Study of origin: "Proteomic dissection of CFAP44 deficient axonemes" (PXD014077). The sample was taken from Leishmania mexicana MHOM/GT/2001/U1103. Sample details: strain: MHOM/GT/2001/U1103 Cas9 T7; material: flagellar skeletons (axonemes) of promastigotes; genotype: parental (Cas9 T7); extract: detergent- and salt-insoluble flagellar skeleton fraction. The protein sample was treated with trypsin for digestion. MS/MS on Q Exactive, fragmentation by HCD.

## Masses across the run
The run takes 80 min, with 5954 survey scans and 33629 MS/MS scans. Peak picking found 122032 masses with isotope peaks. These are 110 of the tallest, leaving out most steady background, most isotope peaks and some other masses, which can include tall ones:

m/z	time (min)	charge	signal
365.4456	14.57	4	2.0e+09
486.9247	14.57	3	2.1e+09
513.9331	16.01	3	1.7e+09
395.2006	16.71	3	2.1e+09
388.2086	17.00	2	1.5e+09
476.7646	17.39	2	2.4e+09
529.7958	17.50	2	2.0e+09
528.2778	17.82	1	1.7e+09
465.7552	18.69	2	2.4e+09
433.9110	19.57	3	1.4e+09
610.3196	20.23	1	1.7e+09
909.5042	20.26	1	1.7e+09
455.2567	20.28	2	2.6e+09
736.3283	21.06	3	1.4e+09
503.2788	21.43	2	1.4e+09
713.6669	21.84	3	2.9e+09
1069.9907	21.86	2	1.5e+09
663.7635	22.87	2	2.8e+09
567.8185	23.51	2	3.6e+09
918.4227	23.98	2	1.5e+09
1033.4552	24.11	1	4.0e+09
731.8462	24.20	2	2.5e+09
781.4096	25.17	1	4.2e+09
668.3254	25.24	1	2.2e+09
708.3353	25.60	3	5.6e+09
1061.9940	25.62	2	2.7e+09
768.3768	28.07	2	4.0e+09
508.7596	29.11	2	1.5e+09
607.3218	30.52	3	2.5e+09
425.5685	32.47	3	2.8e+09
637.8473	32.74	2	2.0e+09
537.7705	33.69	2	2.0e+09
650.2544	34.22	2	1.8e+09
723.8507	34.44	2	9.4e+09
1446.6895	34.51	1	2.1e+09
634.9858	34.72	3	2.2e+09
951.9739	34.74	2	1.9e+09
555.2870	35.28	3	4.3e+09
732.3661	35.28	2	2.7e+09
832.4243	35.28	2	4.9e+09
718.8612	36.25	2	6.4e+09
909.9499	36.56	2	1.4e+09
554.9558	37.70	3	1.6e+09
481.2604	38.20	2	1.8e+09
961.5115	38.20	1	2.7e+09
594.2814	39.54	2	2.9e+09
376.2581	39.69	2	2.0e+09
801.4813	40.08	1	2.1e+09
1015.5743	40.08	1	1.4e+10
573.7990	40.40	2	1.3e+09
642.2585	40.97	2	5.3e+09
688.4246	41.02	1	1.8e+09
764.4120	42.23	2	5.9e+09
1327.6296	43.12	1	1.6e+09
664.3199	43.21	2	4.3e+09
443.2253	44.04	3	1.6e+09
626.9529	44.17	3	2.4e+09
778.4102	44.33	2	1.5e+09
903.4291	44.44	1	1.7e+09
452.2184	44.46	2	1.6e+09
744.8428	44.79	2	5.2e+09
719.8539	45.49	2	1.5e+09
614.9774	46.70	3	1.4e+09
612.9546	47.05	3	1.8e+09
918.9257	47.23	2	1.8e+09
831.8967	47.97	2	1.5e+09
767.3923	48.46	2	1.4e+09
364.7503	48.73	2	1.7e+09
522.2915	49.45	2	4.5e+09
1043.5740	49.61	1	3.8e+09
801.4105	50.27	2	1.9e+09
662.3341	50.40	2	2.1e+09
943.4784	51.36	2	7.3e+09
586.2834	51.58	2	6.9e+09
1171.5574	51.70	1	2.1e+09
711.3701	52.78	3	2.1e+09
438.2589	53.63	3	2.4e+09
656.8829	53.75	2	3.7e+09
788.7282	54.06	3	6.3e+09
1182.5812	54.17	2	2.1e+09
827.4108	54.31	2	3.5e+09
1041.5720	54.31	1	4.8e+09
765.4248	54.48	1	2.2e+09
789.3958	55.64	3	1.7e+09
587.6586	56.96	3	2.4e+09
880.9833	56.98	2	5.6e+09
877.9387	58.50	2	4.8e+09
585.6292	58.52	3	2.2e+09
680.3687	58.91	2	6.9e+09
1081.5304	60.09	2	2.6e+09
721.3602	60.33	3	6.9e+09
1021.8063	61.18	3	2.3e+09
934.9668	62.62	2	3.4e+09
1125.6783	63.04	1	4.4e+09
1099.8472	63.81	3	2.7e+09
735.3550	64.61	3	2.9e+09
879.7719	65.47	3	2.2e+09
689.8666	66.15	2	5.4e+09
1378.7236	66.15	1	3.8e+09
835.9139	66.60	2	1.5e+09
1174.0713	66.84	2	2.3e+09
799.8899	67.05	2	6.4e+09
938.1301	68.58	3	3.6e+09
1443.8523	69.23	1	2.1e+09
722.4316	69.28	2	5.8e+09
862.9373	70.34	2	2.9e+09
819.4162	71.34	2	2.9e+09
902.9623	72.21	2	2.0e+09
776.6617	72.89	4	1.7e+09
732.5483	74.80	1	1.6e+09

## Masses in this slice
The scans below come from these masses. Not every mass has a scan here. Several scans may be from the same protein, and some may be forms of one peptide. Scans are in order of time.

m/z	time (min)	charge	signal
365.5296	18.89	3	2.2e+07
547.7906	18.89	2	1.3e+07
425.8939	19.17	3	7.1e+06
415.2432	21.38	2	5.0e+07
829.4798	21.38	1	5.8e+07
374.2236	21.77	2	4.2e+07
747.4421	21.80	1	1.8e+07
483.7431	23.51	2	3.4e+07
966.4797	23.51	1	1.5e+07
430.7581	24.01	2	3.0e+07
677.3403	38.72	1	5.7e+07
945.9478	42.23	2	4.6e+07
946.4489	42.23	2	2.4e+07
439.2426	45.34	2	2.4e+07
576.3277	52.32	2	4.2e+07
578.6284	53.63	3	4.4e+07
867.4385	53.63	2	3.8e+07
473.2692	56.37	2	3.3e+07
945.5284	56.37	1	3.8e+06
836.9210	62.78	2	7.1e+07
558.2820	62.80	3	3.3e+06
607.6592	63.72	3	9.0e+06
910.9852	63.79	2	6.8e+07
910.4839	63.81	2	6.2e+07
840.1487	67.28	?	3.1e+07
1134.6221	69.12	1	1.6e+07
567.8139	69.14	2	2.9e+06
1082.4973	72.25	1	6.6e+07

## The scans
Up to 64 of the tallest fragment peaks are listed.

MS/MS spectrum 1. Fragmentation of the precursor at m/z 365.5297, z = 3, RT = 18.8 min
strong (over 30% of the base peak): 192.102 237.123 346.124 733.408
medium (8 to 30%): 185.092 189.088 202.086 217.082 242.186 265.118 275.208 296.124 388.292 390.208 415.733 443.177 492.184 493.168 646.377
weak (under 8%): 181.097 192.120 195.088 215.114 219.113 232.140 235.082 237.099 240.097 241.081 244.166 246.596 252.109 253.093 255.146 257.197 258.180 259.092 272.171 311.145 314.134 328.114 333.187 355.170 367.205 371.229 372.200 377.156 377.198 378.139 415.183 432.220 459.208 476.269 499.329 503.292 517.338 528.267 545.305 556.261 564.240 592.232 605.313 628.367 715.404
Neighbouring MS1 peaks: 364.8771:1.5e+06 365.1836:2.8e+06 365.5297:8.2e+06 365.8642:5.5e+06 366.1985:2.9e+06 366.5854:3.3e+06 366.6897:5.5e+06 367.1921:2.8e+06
Hits:
- YTPSEELKK (99%)
Source protein: Uncharacterized protein (LMXM_36_6760, E9AUB1)
Ion assignments: 275.208: y2+ +KK; 388.292: y3+ +L; 517.338: y4+ +E; 646.377: y5+ +E; 733.408: y6+ +S; 367.205: y6++; 415.733: y7++ +P; 265.118: b2+ +YT; 257.197: y2-H2O+; 258.180: y2-NH3+; 499.329: y4-H2O+; 628.367: y5-H2O+; 715.404: y6-H2O+; 237.123: a2+; 296.124: internal PSE-H2O; 314.134: internal PSE; 328.114: internal SEE-H2O; 346.124: internal SEE; 371.229: internal ELK; 415.183: internal TPSE; 443.177: internal PSEE; 459.208: internal SEEL; 556.261: internal PSEEL

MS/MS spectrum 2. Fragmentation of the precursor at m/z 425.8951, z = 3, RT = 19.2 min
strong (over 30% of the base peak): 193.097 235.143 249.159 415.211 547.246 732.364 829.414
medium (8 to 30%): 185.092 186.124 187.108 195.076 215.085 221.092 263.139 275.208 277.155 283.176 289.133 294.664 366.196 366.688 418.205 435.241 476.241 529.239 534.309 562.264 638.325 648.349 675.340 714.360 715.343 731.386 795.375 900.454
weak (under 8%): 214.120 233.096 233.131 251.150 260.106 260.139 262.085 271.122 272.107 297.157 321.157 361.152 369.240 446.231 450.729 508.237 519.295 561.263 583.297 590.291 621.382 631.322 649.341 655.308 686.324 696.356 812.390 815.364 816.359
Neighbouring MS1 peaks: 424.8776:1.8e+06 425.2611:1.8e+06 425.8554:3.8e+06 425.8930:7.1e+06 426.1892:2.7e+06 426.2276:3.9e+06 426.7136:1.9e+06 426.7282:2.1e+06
Hits:
- IYVAPGKEQDR (99%)
Source protein: Uncharacterized protein (LMXM_36_6760, E9AUB1)
Ion assignments: 418.205: y3+ +QDR; 547.246: y4+ +E; 675.340: y5+ +K; 732.364: y6+ +G; 366.688: y6++; 829.414: y7+ +P; 415.211: y7++; 900.454: y8+ +A; 450.729: y8++; 277.155: b2+ +IY; 529.239: y4-H2O+; 714.360: y6-H2O+; 715.343: y6-NH3+; 812.390: y7-NH3+; 249.159: a2+; 186.124: internal GK; 235.143: internal YV-CO; 263.139: internal YV; 283.176: internal PGK; 655.308: internal PGKEQD

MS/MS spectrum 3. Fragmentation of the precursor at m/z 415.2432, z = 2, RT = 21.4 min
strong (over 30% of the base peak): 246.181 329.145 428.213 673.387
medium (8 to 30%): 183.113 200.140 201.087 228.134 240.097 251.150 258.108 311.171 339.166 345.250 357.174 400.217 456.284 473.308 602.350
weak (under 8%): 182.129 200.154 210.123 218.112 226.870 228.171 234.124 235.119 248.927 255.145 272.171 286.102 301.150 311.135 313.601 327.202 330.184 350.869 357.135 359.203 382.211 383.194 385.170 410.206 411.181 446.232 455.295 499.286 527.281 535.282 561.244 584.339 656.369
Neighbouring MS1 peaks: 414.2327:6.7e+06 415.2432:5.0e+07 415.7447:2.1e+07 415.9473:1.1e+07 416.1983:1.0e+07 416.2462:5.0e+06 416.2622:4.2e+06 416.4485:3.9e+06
Hits:
- GVAEQVVK (99%)
Source protein: Uncharacterized protein (LMXM_36_6760, E9AUB1)
Ion assignments: 246.181: y2+ +VK; 345.250: y3+ +V; 473.308: y4+ +Q; 602.350: y5+ +E; 673.387: y6+ +A; 228.134: b3+ +GVA; 357.174: b4+ +E; 228.171: y2-H2O+; 455.295: y4-H2O+; 456.284: y4-NH3+; 584.339: y5-H2O+; 210.123: b3-H2O+; 339.166: b4-H2O+; 200.140: a3+; 201.087: internal AE; 240.097: internal EQ-H2O; 258.108: internal EQ; 311.135: internal AEQ-H2O; 327.202: internal QVV; 329.145: internal AEQ; 428.213: internal VAEQ

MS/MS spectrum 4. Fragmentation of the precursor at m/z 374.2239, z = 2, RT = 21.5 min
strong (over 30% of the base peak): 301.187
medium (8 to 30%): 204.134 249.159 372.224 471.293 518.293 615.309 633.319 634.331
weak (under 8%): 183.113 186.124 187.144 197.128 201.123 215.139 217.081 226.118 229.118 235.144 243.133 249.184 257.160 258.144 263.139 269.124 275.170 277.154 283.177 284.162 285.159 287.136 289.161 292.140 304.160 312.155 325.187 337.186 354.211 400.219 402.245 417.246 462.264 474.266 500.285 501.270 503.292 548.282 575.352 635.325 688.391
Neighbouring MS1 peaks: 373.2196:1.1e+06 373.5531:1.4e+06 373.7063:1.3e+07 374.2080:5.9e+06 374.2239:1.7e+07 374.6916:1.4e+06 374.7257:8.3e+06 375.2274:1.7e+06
Against scan 2, the neutral mass is about 528.23 Da lighter. Recurring here: scan 2's b2+. Shifted by that mass: that scan's y6+ to 204.134 (y2+ here), y7+ to 301.187 (y3+ here), y8+ to 372.224 (y4+ here).
Hits:
- IYVAPGK (99%)
Source protein: Uncharacterized protein (LMXM_36_6760, E9AUB1)
Ion assignments: 204.134: y2+ +GK; 301.187: y3+ +P; 372.224: y4+ +A; 471.293: y5+ +V; 277.154: b2+ +IY; 186.124: y2-H2O+; 283.177: y3-H2O+; 284.162: y3-NH3+; 354.211: y4-H2O+; 249.159: a2+; 226.118: internal APG; 235.144: internal YV-CO; 263.139: internal YV; 325.187: internal VAPG

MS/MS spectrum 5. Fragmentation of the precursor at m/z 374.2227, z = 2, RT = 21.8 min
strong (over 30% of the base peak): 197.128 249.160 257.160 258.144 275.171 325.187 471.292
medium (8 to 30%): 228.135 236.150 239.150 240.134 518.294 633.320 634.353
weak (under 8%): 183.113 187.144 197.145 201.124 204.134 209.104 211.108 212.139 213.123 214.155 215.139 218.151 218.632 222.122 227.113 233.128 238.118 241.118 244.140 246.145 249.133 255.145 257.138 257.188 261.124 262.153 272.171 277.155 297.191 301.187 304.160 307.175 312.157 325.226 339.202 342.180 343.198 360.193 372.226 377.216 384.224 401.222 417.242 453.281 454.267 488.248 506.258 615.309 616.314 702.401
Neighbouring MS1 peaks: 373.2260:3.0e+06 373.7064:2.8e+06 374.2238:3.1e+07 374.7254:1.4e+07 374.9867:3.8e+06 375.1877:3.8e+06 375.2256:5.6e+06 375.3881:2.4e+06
Same precursor as scan 4 and at about the same time. Recurring here: that scan's b2+, y2+, y3+, y4+ and y5+.
Hits:
- IYVAPGK (99%)
Source protein: Uncharacterized protein (LMXM_36_6760, E9AUB1)
Ion assignments: 204.134: y2+ +GK; 301.187: y3+ +P; 372.226: y4+ +A; 471.292: y5+ +V; 236.150: y5++; 634.353: y6+ +Y; 277.155: b2+ +IY; 454.267: y5-NH3+; 249.160: a2+; 325.187: internal VAPG

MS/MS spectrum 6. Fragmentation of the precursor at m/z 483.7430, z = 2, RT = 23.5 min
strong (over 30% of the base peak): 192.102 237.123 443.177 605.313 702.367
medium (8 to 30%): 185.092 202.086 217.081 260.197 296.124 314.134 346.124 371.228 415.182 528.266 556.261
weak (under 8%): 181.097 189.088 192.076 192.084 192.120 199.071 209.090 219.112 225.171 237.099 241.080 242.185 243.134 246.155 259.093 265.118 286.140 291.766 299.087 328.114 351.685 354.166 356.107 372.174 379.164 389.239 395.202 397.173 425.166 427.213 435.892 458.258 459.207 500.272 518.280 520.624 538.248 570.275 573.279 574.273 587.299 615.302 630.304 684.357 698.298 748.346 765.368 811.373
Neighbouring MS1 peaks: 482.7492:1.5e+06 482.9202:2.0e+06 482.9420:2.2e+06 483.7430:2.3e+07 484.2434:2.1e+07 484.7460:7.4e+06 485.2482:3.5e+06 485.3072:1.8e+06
Against scan 1, the neutral mass is about 128.10 Da lighter. Shared peaks include scan 1's b2+. Moved by the same mass, divided by the ion's charge: scan 1's y3+ to 260.197 (y2+ here), y4+ to 389.239 (y3+ here), y5+ to 518.280 (y4+ here), y6+ to 605.313 (y5+ here), y7++ to 351.685 (y6++ here).
Hits:
- YTPSEELK (99%)
Source protein: Uncharacterized protein (LMXM_36_6760, E9AUB1)
Ion assignments: 260.197: y2+ +LK; 389.239: y3+ +E; 518.280: y4+ +E; 605.313: y5+ +S; 702.367: y6+ +P; 351.685: y6++; 265.118: b2+ +YT; 242.185: y2-H2O+; 371.228: y3-H2O+; 500.272: y4-H2O+; 587.299: y5-H2O+; 684.357: y6-H2O+; 237.123: a2+; 286.140: internal TPS; 296.124: internal PSE-H2O; 314.134: internal PSE; 328.114: internal SEE-H2O; 346.124: internal SEE; 354.166: internal EEL-H2O; 372.174: internal EEL; 415.182: internal TPSE; 443.177: internal PSEE; 459.207: internal SEEL; 556.261: internal PSEEL

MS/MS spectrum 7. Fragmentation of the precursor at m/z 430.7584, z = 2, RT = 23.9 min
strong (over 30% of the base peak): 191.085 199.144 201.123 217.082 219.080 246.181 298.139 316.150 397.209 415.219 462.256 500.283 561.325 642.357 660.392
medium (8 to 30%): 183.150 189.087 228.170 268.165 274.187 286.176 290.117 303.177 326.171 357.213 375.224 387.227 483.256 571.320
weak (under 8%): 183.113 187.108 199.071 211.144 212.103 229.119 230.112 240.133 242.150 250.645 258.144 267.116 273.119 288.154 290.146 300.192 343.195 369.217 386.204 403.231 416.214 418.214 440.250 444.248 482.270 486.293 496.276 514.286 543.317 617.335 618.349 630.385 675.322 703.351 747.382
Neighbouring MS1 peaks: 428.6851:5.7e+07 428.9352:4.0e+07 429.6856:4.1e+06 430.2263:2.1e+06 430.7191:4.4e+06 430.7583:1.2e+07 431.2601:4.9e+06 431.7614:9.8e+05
Hits:
- TVVVSEVK (99%)
Source protein: Uncharacterized protein (LMXM_36_6760, E9AUB1)
Ion assignments: 246.181: y2+ +VK; 375.224: y3+ +E; 462.256: y4+ +S; 561.325: y5+ +V; 660.392: y6+ +V; 201.123: b2+ +TV; 300.192: b3+ +V; 486.293: b5+ +VS; 228.170: y2-H2O+; 357.213: y3-H2O+; 444.248: y4-H2O+; 543.317: y5-H2O+; 183.113: b2-H2O+; 268.165: internal VVS-H2O; 286.176: internal VVS; 298.139: internal VSE-H2O; 316.150: internal VSE; 415.219: internal VVSE

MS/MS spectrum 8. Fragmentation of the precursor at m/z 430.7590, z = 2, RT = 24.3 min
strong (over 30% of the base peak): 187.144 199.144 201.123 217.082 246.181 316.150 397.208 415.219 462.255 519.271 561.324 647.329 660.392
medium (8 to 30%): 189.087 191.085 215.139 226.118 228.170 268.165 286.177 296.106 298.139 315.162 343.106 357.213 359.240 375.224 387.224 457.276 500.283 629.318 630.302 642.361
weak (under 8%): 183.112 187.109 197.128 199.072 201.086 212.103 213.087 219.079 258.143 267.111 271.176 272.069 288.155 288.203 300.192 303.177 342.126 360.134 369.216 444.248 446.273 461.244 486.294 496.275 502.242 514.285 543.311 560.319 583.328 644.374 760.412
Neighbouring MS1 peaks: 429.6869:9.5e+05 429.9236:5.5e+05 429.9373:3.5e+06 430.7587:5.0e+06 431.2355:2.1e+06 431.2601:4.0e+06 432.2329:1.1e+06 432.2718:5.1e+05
The same precursor as scan 7 and at about the same time. The peaks in common include scan 7's b2+, b3+, b5+, y2+, y3+, y4+, y5+ and y6+.
Hits:
- TVVVSEVK (99%)
Source protein: Uncharacterized protein (LMXM_36_6760, E9AUB1)
Ion assignments: 246.181: y2+ +VK; 375.224: y3+ +E; 462.255: y4+ +S; 561.324: y5+ +V; 660.392: y6+ +V; 201.123: b2+ +TV; 300.192: b3+ +V; 486.294: b5+ +VS; 228.170: y2-H2O+; 357.213: y3-H2O+; 444.248: y4-H2O+; 543.311: y5-H2O+; 183.112: b2-H2O+; 268.165: internal VVS-H2O; 286.177: internal VVS; 298.139: internal VSE-H2O; 316.150: internal VSE; 415.219: internal VVSE
Probable co-eluting peptide: TLQC(+57.02)ALR [z=2] - 215.139: b2+; 288.203: y2+; 359.240: y3+; 519.271: y4+; 647.329: y5+; 760.412: y6+

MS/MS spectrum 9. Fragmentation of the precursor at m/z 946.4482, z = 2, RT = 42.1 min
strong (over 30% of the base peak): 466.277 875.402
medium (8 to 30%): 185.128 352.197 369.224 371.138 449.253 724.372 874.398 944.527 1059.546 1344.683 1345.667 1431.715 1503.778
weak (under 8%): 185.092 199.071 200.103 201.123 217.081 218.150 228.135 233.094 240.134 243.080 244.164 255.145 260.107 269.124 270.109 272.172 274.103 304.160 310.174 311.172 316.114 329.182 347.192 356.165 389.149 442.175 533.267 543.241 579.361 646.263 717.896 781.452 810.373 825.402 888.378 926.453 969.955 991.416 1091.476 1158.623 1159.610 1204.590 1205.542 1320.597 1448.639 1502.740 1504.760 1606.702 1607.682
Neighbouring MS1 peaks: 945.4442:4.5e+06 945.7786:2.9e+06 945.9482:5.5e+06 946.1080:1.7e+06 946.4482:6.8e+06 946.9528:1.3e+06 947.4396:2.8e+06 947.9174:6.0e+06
Hits:
- EMQASGEVDYTTIPPPR selected as M+1 (99%)
Source protein: Uncharacterized protein (LMXM_36_6760, E9AUB1)
Ion assignments: 272.172: y2+ +PR; 369.224: y3+ +P; 466.277: y4+ +P; 579.361: y5+ +I; 781.452: y7+ +TT; 944.527: y8+ +Y; 1059.546: y9+ +D; 1158.623: y10+ +V; 1344.683: y12+ +GE; 1431.715: y13+ +S; 1502.740: y14+ +A; 389.149: b3+ +EMQ; 255.145: y2-NH3+; 352.197: y3-NH3+; 449.253: y4-NH3+; 243.080: b2-H2O+; 371.138: b3-H2O+; 442.175: b4-H2O+; 233.094: a2+; 200.103: internal QA; 260.107: internal MQ; 274.103: internal SGE

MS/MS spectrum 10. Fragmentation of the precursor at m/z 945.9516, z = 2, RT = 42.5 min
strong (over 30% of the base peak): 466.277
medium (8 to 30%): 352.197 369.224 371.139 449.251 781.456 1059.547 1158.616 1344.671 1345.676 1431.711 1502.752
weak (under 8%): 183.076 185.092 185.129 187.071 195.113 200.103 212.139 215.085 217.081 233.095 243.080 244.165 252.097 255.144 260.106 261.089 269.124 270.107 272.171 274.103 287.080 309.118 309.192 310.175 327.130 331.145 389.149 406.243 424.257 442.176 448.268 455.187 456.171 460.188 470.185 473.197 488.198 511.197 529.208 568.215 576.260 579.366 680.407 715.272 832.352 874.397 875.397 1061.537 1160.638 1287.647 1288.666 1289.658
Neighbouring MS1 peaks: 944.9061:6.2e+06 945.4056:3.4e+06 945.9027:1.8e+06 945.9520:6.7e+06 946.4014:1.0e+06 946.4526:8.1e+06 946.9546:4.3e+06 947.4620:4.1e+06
Hits:
- EMQASGEVDYTTIPPPR (99%)
Source protein: Uncharacterized protein (LMXM_36_6760, E9AUB1)
Ion assignments: 272.171: y2+ +PR; 369.224: y3+ +P; 466.277: y4+ +P; 579.366: y5+ +I; 680.407: y6+ +T; 781.456: y7+ +T; 1059.547: y9+ +DY; 1158.616: y10+ +V; 1287.647: y11+ +E; 1344.671: y12+ +G; 1431.711: y13+ +S; 1502.752: y14+ +A; 261.089: b2+ +EM; 389.149: b3+ +Q; 460.188: b4+ +A; 832.352: b8+; 255.144: y2-NH3+; 352.197: y3-NH3+; 448.268: y4-H2O+; 449.251: y4-NH3+; 243.080: b2-H2O+; 371.139: b3-H2O+; 442.176: b4-H2O+; 529.208: b5-H2O+; 715.272: b7-H2O+; 233.095: a2+; 187.071: internal GE; 195.113: internal PP; 200.103: internal QA; 260.106: internal MQ; 274.103: internal SGE; 331.145: internal MQA; 1345.676: y12+ M+1

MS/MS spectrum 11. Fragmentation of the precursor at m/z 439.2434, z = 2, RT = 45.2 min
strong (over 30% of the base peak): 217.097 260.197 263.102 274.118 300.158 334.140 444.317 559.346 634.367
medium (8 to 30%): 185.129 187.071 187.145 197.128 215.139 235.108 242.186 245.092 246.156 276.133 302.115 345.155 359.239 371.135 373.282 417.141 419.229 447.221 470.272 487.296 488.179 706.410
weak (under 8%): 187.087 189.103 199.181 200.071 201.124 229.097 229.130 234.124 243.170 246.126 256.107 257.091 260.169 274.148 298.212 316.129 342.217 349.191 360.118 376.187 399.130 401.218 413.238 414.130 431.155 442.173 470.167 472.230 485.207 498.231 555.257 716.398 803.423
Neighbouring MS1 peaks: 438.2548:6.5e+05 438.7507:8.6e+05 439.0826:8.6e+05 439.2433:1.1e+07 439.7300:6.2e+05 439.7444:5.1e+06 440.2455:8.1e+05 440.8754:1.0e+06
Hits:
- GNFDAILK (99%)
Source protein: Uncharacterized protein (LMXM_36_6760, E9AUB1)
Ion assignments: 260.197: y2+ +LK; 373.282: y3+ +I; 444.317: y4+ +A; 559.346: y5+ +D; 706.410: y6+ +F; 242.186: y2-H2O+; 243.170: y2-NH3+; 803.423: y7-NH3+; 302.115: b3-NH3+; 417.141: b4-NH3+; 488.179: b5-NH3+; 298.212: internal AIL; 300.158: internal DAI; 334.140: internal FDA; 413.238: internal DAIL; 447.221: internal FDAI

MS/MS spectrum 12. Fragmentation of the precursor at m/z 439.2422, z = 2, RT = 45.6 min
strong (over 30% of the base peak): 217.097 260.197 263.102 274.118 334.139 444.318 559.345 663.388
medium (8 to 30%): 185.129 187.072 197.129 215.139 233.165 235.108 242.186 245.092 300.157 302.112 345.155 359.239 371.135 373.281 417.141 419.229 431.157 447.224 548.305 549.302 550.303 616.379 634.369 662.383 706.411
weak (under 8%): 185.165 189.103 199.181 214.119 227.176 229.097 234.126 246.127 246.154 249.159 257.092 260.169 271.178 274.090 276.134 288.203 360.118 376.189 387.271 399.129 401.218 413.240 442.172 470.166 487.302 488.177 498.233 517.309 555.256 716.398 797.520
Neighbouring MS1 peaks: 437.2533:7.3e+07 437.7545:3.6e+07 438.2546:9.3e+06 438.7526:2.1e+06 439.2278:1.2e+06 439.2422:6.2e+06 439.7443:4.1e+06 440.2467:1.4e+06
Same precursor as scan 11 and at about the same time. The peaks in common include that scan's y2+, y3+, y4+, y5+ and y6+.
Hits:
- GNFDAILK (98%)
Source protein: Uncharacterized protein (LMXM_36_6760, E9AUB1)
Ion assignments: 260.197: y2+ +LK; 373.281: y3+ +I; 444.318: y4+ +A; 559.345: y5+ +D; 706.411: y6+ +F; 242.186: y2-H2O+; 302.112: b3-NH3+; 417.141: b4-NH3+; 488.177: b5-NH3+; 300.157: internal DAI; 334.139: internal FDA; 413.240: internal DAIL; 447.224: internal FDAI

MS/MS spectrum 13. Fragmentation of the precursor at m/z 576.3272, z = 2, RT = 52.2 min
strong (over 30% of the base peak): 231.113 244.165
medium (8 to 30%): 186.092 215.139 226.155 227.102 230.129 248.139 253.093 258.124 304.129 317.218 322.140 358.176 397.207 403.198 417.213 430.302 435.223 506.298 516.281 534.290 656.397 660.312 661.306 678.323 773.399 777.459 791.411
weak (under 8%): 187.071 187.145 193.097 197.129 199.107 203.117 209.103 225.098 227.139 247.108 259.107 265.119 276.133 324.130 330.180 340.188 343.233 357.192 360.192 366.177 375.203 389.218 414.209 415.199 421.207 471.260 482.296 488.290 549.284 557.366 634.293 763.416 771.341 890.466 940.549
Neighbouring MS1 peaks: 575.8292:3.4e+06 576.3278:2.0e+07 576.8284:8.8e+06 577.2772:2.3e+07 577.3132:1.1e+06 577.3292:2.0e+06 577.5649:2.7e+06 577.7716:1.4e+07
Hits:
- QFVGYTLVPK (99%)
Source protein: Uncharacterized protein (LMXM_36_6760, E9AUB1)
Ion assignments: 244.165: y2+ +PK; 343.233: y3+ +V; 557.366: y5+ +TL; 276.133: b2+ +QF; 375.203: b3+ +V; 226.155: y2-H2O+; 227.139: y2-NH3+; 258.124: b2-H2O+; 259.107: b2-NH3+; 357.192: b3-H2O+; 358.176: b3-NH3+; 414.209: b4-H2O+; 415.199: b4-NH3+; 678.323: b6-H2O+; 791.411: b7-H2O+; 248.139: a2+; 304.129: internal GYT-H2O; 322.140: internal GYT; 421.207: internal VGYT; 435.223: internal GYTL

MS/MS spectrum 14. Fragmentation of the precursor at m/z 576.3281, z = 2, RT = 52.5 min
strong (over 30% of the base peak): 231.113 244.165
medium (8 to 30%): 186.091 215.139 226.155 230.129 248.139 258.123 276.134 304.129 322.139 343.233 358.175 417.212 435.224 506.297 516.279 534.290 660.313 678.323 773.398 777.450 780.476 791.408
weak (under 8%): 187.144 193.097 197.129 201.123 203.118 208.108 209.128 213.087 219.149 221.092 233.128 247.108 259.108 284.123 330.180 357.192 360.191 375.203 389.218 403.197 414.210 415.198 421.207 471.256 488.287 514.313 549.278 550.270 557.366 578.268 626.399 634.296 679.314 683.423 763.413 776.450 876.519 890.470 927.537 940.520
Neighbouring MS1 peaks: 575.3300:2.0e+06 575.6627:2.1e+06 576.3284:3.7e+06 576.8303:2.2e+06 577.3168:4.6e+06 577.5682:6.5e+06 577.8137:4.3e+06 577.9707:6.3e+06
The same precursor as scan 13 and at about the same time. Recurring here: that scan's b2+, b3+, y2+, y3+ and y5+.
Hits:
- QFVGYTLVPK (99%)
Source protein: Uncharacterized protein (LMXM_36_6760, E9AUB1)
Ion assignments: 244.165: y2+ +PK; 343.233: y3+ +V; 557.366: y5+ +TL; 777.450: y7+ +GY; 876.519: y8+ +V; 276.134: b2+ +QF; 375.203: b3+ +V; 226.155: y2-H2O+; 258.123: b2-H2O+; 259.108: b2-NH3+; 357.192: b3-H2O+; 358.175: b3-NH3+; 414.210: b4-H2O+; 415.198: b4-NH3+; 678.323: b6-H2O+; 679.314: b6-NH3+; 791.408: b7-H2O+; 890.470: b8-H2O+; 248.139: a2+; 187.144: internal TL-CO; 193.097: internal GY-CO; 197.129: internal VP; 215.139: internal TL; 221.092: internal GY; 304.129: internal GYT-H2O; 322.139: internal GYT; 421.207: internal VGYT; 435.224: internal GYTL

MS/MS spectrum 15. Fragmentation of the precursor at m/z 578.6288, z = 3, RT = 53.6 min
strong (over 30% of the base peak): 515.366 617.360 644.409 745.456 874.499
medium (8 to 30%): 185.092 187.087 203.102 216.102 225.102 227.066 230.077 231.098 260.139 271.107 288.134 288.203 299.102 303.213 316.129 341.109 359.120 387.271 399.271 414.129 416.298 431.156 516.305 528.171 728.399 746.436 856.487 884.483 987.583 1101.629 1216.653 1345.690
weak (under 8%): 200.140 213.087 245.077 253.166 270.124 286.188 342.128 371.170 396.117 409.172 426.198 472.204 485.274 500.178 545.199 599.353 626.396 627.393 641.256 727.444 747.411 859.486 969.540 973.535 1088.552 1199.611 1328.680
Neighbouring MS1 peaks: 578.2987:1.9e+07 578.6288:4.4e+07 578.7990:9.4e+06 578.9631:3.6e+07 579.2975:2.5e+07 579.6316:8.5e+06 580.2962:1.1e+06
Hits:
- TTWEDNIETEVLRK (99%)
Source protein: Uncharacterized protein (LMXM_36_6760, E9AUB1)
Ion assignments: 303.213: y2+ +RK; 416.298: y3+ +L; 515.366: y4+ +V; 644.409: y5+ +E; 745.456: y6+ +T; 874.499: y7+ +E; 987.583: y8+ +I; 1101.629: y9+ +N; 1216.653: y10+ +D; 1345.690: y11+ +E; 203.102: b2+ +TT; 286.188: y2-NH3+; 399.271: y3-NH3+; 200.140: y3-NH3++; 626.396: y5-H2O+; 727.444: y6-H2O+; 856.487: y7-H2O+; 1328.680: y11-NH3+; 185.092: b2-H2O+; 371.170: b3-H2O+; 213.087: internal ET-H2O; 227.066: internal ED-H2O; 230.077: internal DN; 231.098: internal ET; 245.077: internal ED; 260.139: internal TW-CO; 270.124: internal TW-H2O; 288.134: internal TW; 316.129: internal WE; 341.109: internal EDN-H2O; 359.120: internal EDN; 431.156: internal WED; 472.204: internal EDNI; 545.199: internal WEDN

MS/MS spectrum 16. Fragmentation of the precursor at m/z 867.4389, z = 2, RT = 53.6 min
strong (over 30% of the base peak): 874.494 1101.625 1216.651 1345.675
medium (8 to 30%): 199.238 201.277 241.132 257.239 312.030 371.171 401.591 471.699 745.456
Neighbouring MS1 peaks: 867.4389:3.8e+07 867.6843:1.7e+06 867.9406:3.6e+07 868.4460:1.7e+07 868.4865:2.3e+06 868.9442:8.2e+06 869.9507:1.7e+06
Same neutral mass as scan 15, in a different charge state and at about the same time. Shared peaks include that scan's y6+, y7+, y9+ and y10+.
Hits:
- TTWEDNIETEVLRK (90%)
Source protein: Uncharacterized protein (LMXM_36_6760, E9AUB1)
Ion assignments: 745.456: y6+; 874.494: y7+ +E; 1101.625: y9+ +NI; 1216.651: y10+ +D; 371.171: b3-H2O+

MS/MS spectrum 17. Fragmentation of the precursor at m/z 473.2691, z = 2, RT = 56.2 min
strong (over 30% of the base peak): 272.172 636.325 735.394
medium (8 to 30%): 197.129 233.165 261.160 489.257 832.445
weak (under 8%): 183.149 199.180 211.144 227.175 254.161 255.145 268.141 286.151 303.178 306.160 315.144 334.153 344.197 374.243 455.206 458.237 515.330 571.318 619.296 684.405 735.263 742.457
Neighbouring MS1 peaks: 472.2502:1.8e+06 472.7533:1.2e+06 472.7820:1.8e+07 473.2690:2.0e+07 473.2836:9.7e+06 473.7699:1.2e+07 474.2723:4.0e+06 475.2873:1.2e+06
Hits:
- LPVFWQR (99%)
Source protein: Uncharacterized protein (LMXM_36_6760, E9AUB1)
Ion assignments: 303.178: y2+ +QR; 489.257: y3+ +W; 636.325: y4+ +F; 735.394: y5+ +V; 832.445: y6+ +P; 211.144: b2+ +LP; 286.151: y2-NH3+; 619.296: y4-NH3+; 183.149: a2+; 344.197: internal PVF
Probable co-eluting peptide: FLLIADPR [z=2] - 261.160: b2+; 272.172: y2+; 374.243: b3+; 458.237: y4+; 571.318: y5+; 684.405: y6+

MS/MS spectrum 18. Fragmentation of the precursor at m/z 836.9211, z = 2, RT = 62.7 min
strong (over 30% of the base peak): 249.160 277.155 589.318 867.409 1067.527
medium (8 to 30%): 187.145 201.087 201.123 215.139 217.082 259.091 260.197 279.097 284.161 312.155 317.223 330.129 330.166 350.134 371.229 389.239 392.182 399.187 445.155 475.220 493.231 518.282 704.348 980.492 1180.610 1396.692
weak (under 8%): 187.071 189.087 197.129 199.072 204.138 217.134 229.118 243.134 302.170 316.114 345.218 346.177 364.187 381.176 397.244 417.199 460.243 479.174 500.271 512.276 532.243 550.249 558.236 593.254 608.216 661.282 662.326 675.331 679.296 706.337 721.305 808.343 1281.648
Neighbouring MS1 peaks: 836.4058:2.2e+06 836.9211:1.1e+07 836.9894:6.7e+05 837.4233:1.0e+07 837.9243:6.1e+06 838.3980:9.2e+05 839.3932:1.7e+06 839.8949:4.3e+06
Hits:
- YLDTLSLYDAEELK (99%)
Source protein: Uncharacterized protein (LMXM_36_6760, E9AUB1)
Ion assignments: 260.197: y2+ +LK; 389.239: y3+ +E; 518.282: y4+ +E; 589.318: y5+ +A; 704.348: y6+ +D; 867.409: y7+ +Y; 980.492: y8+ +L; 1067.527: y9+ +S; 1180.610: y10+ +L; 1281.648: y11+ +T; 1396.692: y12+ +D; 277.155: b2+ +YL; 392.182: b3+ +D; 493.231: b4+ +T; 371.229: y3-H2O+; 500.271: y4-H2O+; 475.220: b4-H2O+; 675.331: b6-H2O+; 249.160: a2+; 364.187: a3+; 187.071: internal DA; 187.145: internal TL-CO; 189.087: internal DT-CO; 197.129: internal TL-H2O; 199.072: internal DT-H2O; 201.087: internal AE; 201.123: internal LS; 215.139: internal TL; 217.082: internal DT; 229.118: internal LD; 243.134: internal EL; 259.091: internal EE; 279.097: internal YD; 284.161: internal TLS-H2O; 302.170: internal TLS; 312.155: internal LDT-H2O; 316.114: internal DAE; 330.129: internal AEE; 330.166: internal LDT; 350.134: internal YDA; 417.199: internal DTLS; 445.155: internal DAEE; 479.174: internal YDAE

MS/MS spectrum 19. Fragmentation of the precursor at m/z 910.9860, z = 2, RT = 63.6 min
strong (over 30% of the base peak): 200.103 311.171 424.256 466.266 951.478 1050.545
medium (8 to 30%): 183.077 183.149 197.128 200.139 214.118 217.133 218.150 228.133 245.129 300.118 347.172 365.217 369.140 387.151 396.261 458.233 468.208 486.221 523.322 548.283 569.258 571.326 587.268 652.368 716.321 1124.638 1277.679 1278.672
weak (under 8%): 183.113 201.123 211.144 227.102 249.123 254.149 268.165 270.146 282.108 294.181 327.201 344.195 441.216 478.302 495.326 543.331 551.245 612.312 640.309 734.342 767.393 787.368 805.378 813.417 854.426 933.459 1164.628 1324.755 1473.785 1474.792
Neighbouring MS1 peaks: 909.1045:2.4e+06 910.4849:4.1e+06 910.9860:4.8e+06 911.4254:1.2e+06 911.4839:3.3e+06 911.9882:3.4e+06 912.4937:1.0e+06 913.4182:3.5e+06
Hits:
- AQFPVNIVPSDSVTFAK selected as M+1 (99%)
Source protein: Uncharacterized protein (LMXM_36_6760, E9AUB1)
Ion assignments: 218.150: y2+ +AK; 365.217: y3+ +F; 466.266: y4+ +T; 652.368: y6+ +SV; 767.393: y7+ +D; 854.426: y8+ +S; 951.478: y9+ +P; 1050.545: y10+ +V; 1277.679: y12+ +NI; 1473.785: y14+ +PV; 200.103: b2+ +AQ; 347.172: b3+ +F; 200.139: y2-H2O+; 201.123: y2-NH3+; 933.459: y9-H2O+; 183.077: b2-NH3+; 640.309: b6-NH3+; 282.108: internal PSD-H2O; 300.118: internal PSD; 311.171: internal PVN; 327.201: internal VNI; 344.195: internal FPV; 387.151: internal PSDS; 424.256: internal PVNI; 486.221: internal PSDSV; 523.322: internal PVNIV; 587.268: internal PSDSVT; 1278.672: y12+ M+1; 1474.792: y14+ M+1

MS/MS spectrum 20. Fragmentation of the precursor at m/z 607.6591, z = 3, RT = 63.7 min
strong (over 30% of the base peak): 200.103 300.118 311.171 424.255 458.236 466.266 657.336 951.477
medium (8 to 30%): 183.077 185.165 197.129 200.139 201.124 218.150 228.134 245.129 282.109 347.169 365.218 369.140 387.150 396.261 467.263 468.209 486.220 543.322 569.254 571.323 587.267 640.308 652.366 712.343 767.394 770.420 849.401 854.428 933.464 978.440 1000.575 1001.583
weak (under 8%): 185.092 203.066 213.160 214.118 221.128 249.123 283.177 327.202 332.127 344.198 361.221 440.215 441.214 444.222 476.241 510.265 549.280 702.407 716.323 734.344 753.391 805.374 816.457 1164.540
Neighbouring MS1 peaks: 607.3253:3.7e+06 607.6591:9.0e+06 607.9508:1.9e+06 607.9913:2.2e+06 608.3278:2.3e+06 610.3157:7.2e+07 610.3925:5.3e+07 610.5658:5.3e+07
Hits:
- AQFPVNIVPSDSVTFAK selected as M+1 (99%)
Source protein: Uncharacterized protein (LMXM_36_6760, E9AUB1)
Ion assignments: 218.150: y2+ +AK; 365.218: y3+ +F; 466.266: y4+ +T; 652.366: y6+ +SV; 767.394: y7+ +D; 854.428: y8+ +S; 951.477: y9+ +P; 476.241: y9++; 200.103: b2+ +AQ; 347.169: b3+ +F; 444.222: b4+ +P; 657.336: b6+ +VN; 770.420: b7+ +I; 200.139: y2-H2O+; 201.124: y2-NH3+; 933.464: y9-H2O+; 183.077: b2-NH3+; 640.308: b6-NH3+; 753.391: b7-NH3+; 282.109: internal PSD-H2O; 300.118: internal PSD; 311.171: internal PVN; 327.202: internal VNI; 344.198: internal FPV; 387.150: internal PSDS; 424.255: internal PVNI; 458.236: internal FPVN; 486.220: internal PSDSV; 587.267: internal PSDSVT

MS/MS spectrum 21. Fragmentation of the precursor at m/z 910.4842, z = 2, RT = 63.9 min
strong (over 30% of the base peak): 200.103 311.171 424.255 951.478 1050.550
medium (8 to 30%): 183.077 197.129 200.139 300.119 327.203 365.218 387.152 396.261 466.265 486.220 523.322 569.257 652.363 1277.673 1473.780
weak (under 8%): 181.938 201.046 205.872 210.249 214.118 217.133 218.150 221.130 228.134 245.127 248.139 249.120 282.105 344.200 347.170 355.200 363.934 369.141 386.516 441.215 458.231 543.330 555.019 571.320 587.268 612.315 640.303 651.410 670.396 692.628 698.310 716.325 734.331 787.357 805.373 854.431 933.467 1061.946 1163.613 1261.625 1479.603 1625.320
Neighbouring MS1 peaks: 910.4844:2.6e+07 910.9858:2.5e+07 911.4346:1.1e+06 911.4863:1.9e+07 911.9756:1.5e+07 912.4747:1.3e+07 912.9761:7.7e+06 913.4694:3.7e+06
Hits:
- AQFPVNIVPSDSVTFAK (99%)
Source protein: Uncharacterized protein (LMXM_36_6760, E9AUB1)
Ion assignments: 218.150: y2+ +AK; 365.218: y3+ +F; 466.265: y4+ +T; 652.363: y6+ +SV; 854.431: y8+ +SD; 951.478: y9+ +P; 1050.550: y10+ +V; 1163.613: y11+ +I; 1277.673: y12+ +N; 1473.780: y14+ +PV; 200.103: b2+ +AQ; 347.170: b3+ +F; 200.139: y2-H2O+; 933.467: y9-H2O+; 183.077: b2-NH3+; 640.303: b6-NH3+; 197.129: internal PV; 214.118: internal VN; 217.133: internal FP-CO; 228.134: internal NI; 245.127: internal FP; 300.119: internal PSD; 311.171: internal PVN; 327.203: internal VNI; 387.152: internal PSDS; 424.255: internal PVNI; 486.220: internal PSDSV; 523.322: internal PVNIV; 587.268: internal PSDSVT

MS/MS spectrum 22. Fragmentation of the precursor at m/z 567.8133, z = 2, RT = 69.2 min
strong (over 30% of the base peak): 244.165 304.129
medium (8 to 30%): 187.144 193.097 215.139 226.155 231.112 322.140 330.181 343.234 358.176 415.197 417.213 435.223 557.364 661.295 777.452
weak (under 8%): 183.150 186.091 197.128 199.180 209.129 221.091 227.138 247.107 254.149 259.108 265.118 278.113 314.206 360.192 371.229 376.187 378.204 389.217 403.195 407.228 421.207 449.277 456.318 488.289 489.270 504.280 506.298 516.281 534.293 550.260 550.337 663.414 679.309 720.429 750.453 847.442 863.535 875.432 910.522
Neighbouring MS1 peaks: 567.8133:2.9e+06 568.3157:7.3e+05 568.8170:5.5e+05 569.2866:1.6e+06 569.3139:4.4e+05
Against scan 13, this peptide measures about 17.03 Da lighter. Recurring here: that scan's y2+, y3+ and y5+. Shifted by that mass: that scan's b2+ to 259.108, b3+ to 358.176.
Hits:
- (-17.03)-QFVGYTLVPK (99%)
Source protein: Uncharacterized protein (LMXM_36_6760, E9AUB1)
Ion assignments: 244.165: y2+ +PK; 343.234: y3+ +V; 456.318: y4+ +L; 557.364: y5+ +T; 720.429: y6+ +Y; 777.452: y7+ +G; 259.108: b2+ +(-17.03)-QF; 358.176: b3+ +V; 415.197: b4+ +G; 679.309: b6+ +YT; 226.155: y2-H2O+; 227.138: y2-NH3+; 661.295: b6-H2O+; 231.112: a2+; 330.181: a3+; 187.144: internal TL-CO; 193.097: internal GY-CO; 197.128: internal VP; 215.139: internal TL; 221.091: internal GY; 247.107: internal YT-H2O; 265.118: internal YT; 304.129: internal GYT-H2O; 314.206: internal TLV; 322.140: internal GYT; 360.192: internal YTL-H2O; 378.204: internal YTL; 421.207: internal VGYT; 435.223: internal GYTL

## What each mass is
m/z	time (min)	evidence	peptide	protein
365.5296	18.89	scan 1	YTPSEELKK	Uncharacterized protein (E9AUB1)
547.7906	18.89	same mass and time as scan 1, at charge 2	YTPSEELKK	Uncharacterized protein (E9AUB1)
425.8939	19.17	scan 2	IYVAPGKEQDR	Uncharacterized protein (E9AUB1)
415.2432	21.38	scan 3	GVAEQVVK	Uncharacterized protein (E9AUB1)
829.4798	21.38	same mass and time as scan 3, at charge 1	GVAEQVVK	Uncharacterized protein (E9AUB1)
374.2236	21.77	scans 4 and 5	IYVAPGK	Uncharacterized protein (E9AUB1)
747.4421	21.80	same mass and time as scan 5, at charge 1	IYVAPGK	Uncharacterized protein (E9AUB1)
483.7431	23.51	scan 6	YTPSEELK	Uncharacterized protein (E9AUB1)
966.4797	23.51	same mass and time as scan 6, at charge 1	YTPSEELK	Uncharacterized protein (E9AUB1)
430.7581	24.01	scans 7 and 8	TVVVSEVK	Uncharacterized protein (E9AUB1)
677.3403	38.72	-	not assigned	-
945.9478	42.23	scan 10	EMQASGEVDYTTIPPPR	Uncharacterized protein (E9AUB1)
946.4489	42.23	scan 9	EMQASGEVDYTTIPPPR selected as M+1	Uncharacterized protein (E9AUB1)
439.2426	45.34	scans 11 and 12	GNFDAILK	Uncharacterized protein (E9AUB1)
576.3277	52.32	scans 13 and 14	QFVGYTLVPK	Uncharacterized protein (E9AUB1)
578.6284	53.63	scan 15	TTWEDNIETEVLRK	Uncharacterized protein (E9AUB1)
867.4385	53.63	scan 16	TTWEDNIETEVLRK	Uncharacterized protein (E9AUB1)
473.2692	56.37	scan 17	LPVFWQR	Uncharacterized protein (E9AUB1)
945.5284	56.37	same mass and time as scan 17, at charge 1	LPVFWQR	Uncharacterized protein (E9AUB1)
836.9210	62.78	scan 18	YLDTLSLYDAEELK	Uncharacterized protein (E9AUB1)
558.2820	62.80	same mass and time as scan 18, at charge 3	YLDTLSLYDAEELK	Uncharacterized protein (E9AUB1)
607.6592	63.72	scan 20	AQFPVNIVPSDSVTFAK selected as M+1	Uncharacterized protein (E9AUB1)
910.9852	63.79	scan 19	AQFPVNIVPSDSVTFAK selected as M+1	Uncharacterized protein (E9AUB1)
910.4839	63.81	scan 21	AQFPVNIVPSDSVTFAK	Uncharacterized protein (E9AUB1)
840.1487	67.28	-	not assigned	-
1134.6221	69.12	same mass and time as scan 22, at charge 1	(-17.03)-QFVGYTLVPK	Uncharacterized protein (E9AUB1)
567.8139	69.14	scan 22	(-17.03)-QFVGYTLVPK	Uncharacterized protein (E9AUB1)
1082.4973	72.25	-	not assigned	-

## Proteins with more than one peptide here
- Scans 1, 2, 3, 4, 5, 6, 7, 8, 9, 10, 11, 12, 13, 14, 15, 16, 17, 18, 19, 20, 21 and 22: 13 peptides of Uncharacterized protein (LMXM_36_6760, E9AUB1). These scans cover residues 18-26, 35-51, 61-68, 80-94, 141-151, 159-166, 170-179, 208-224 and 228-255 of its 258 residues.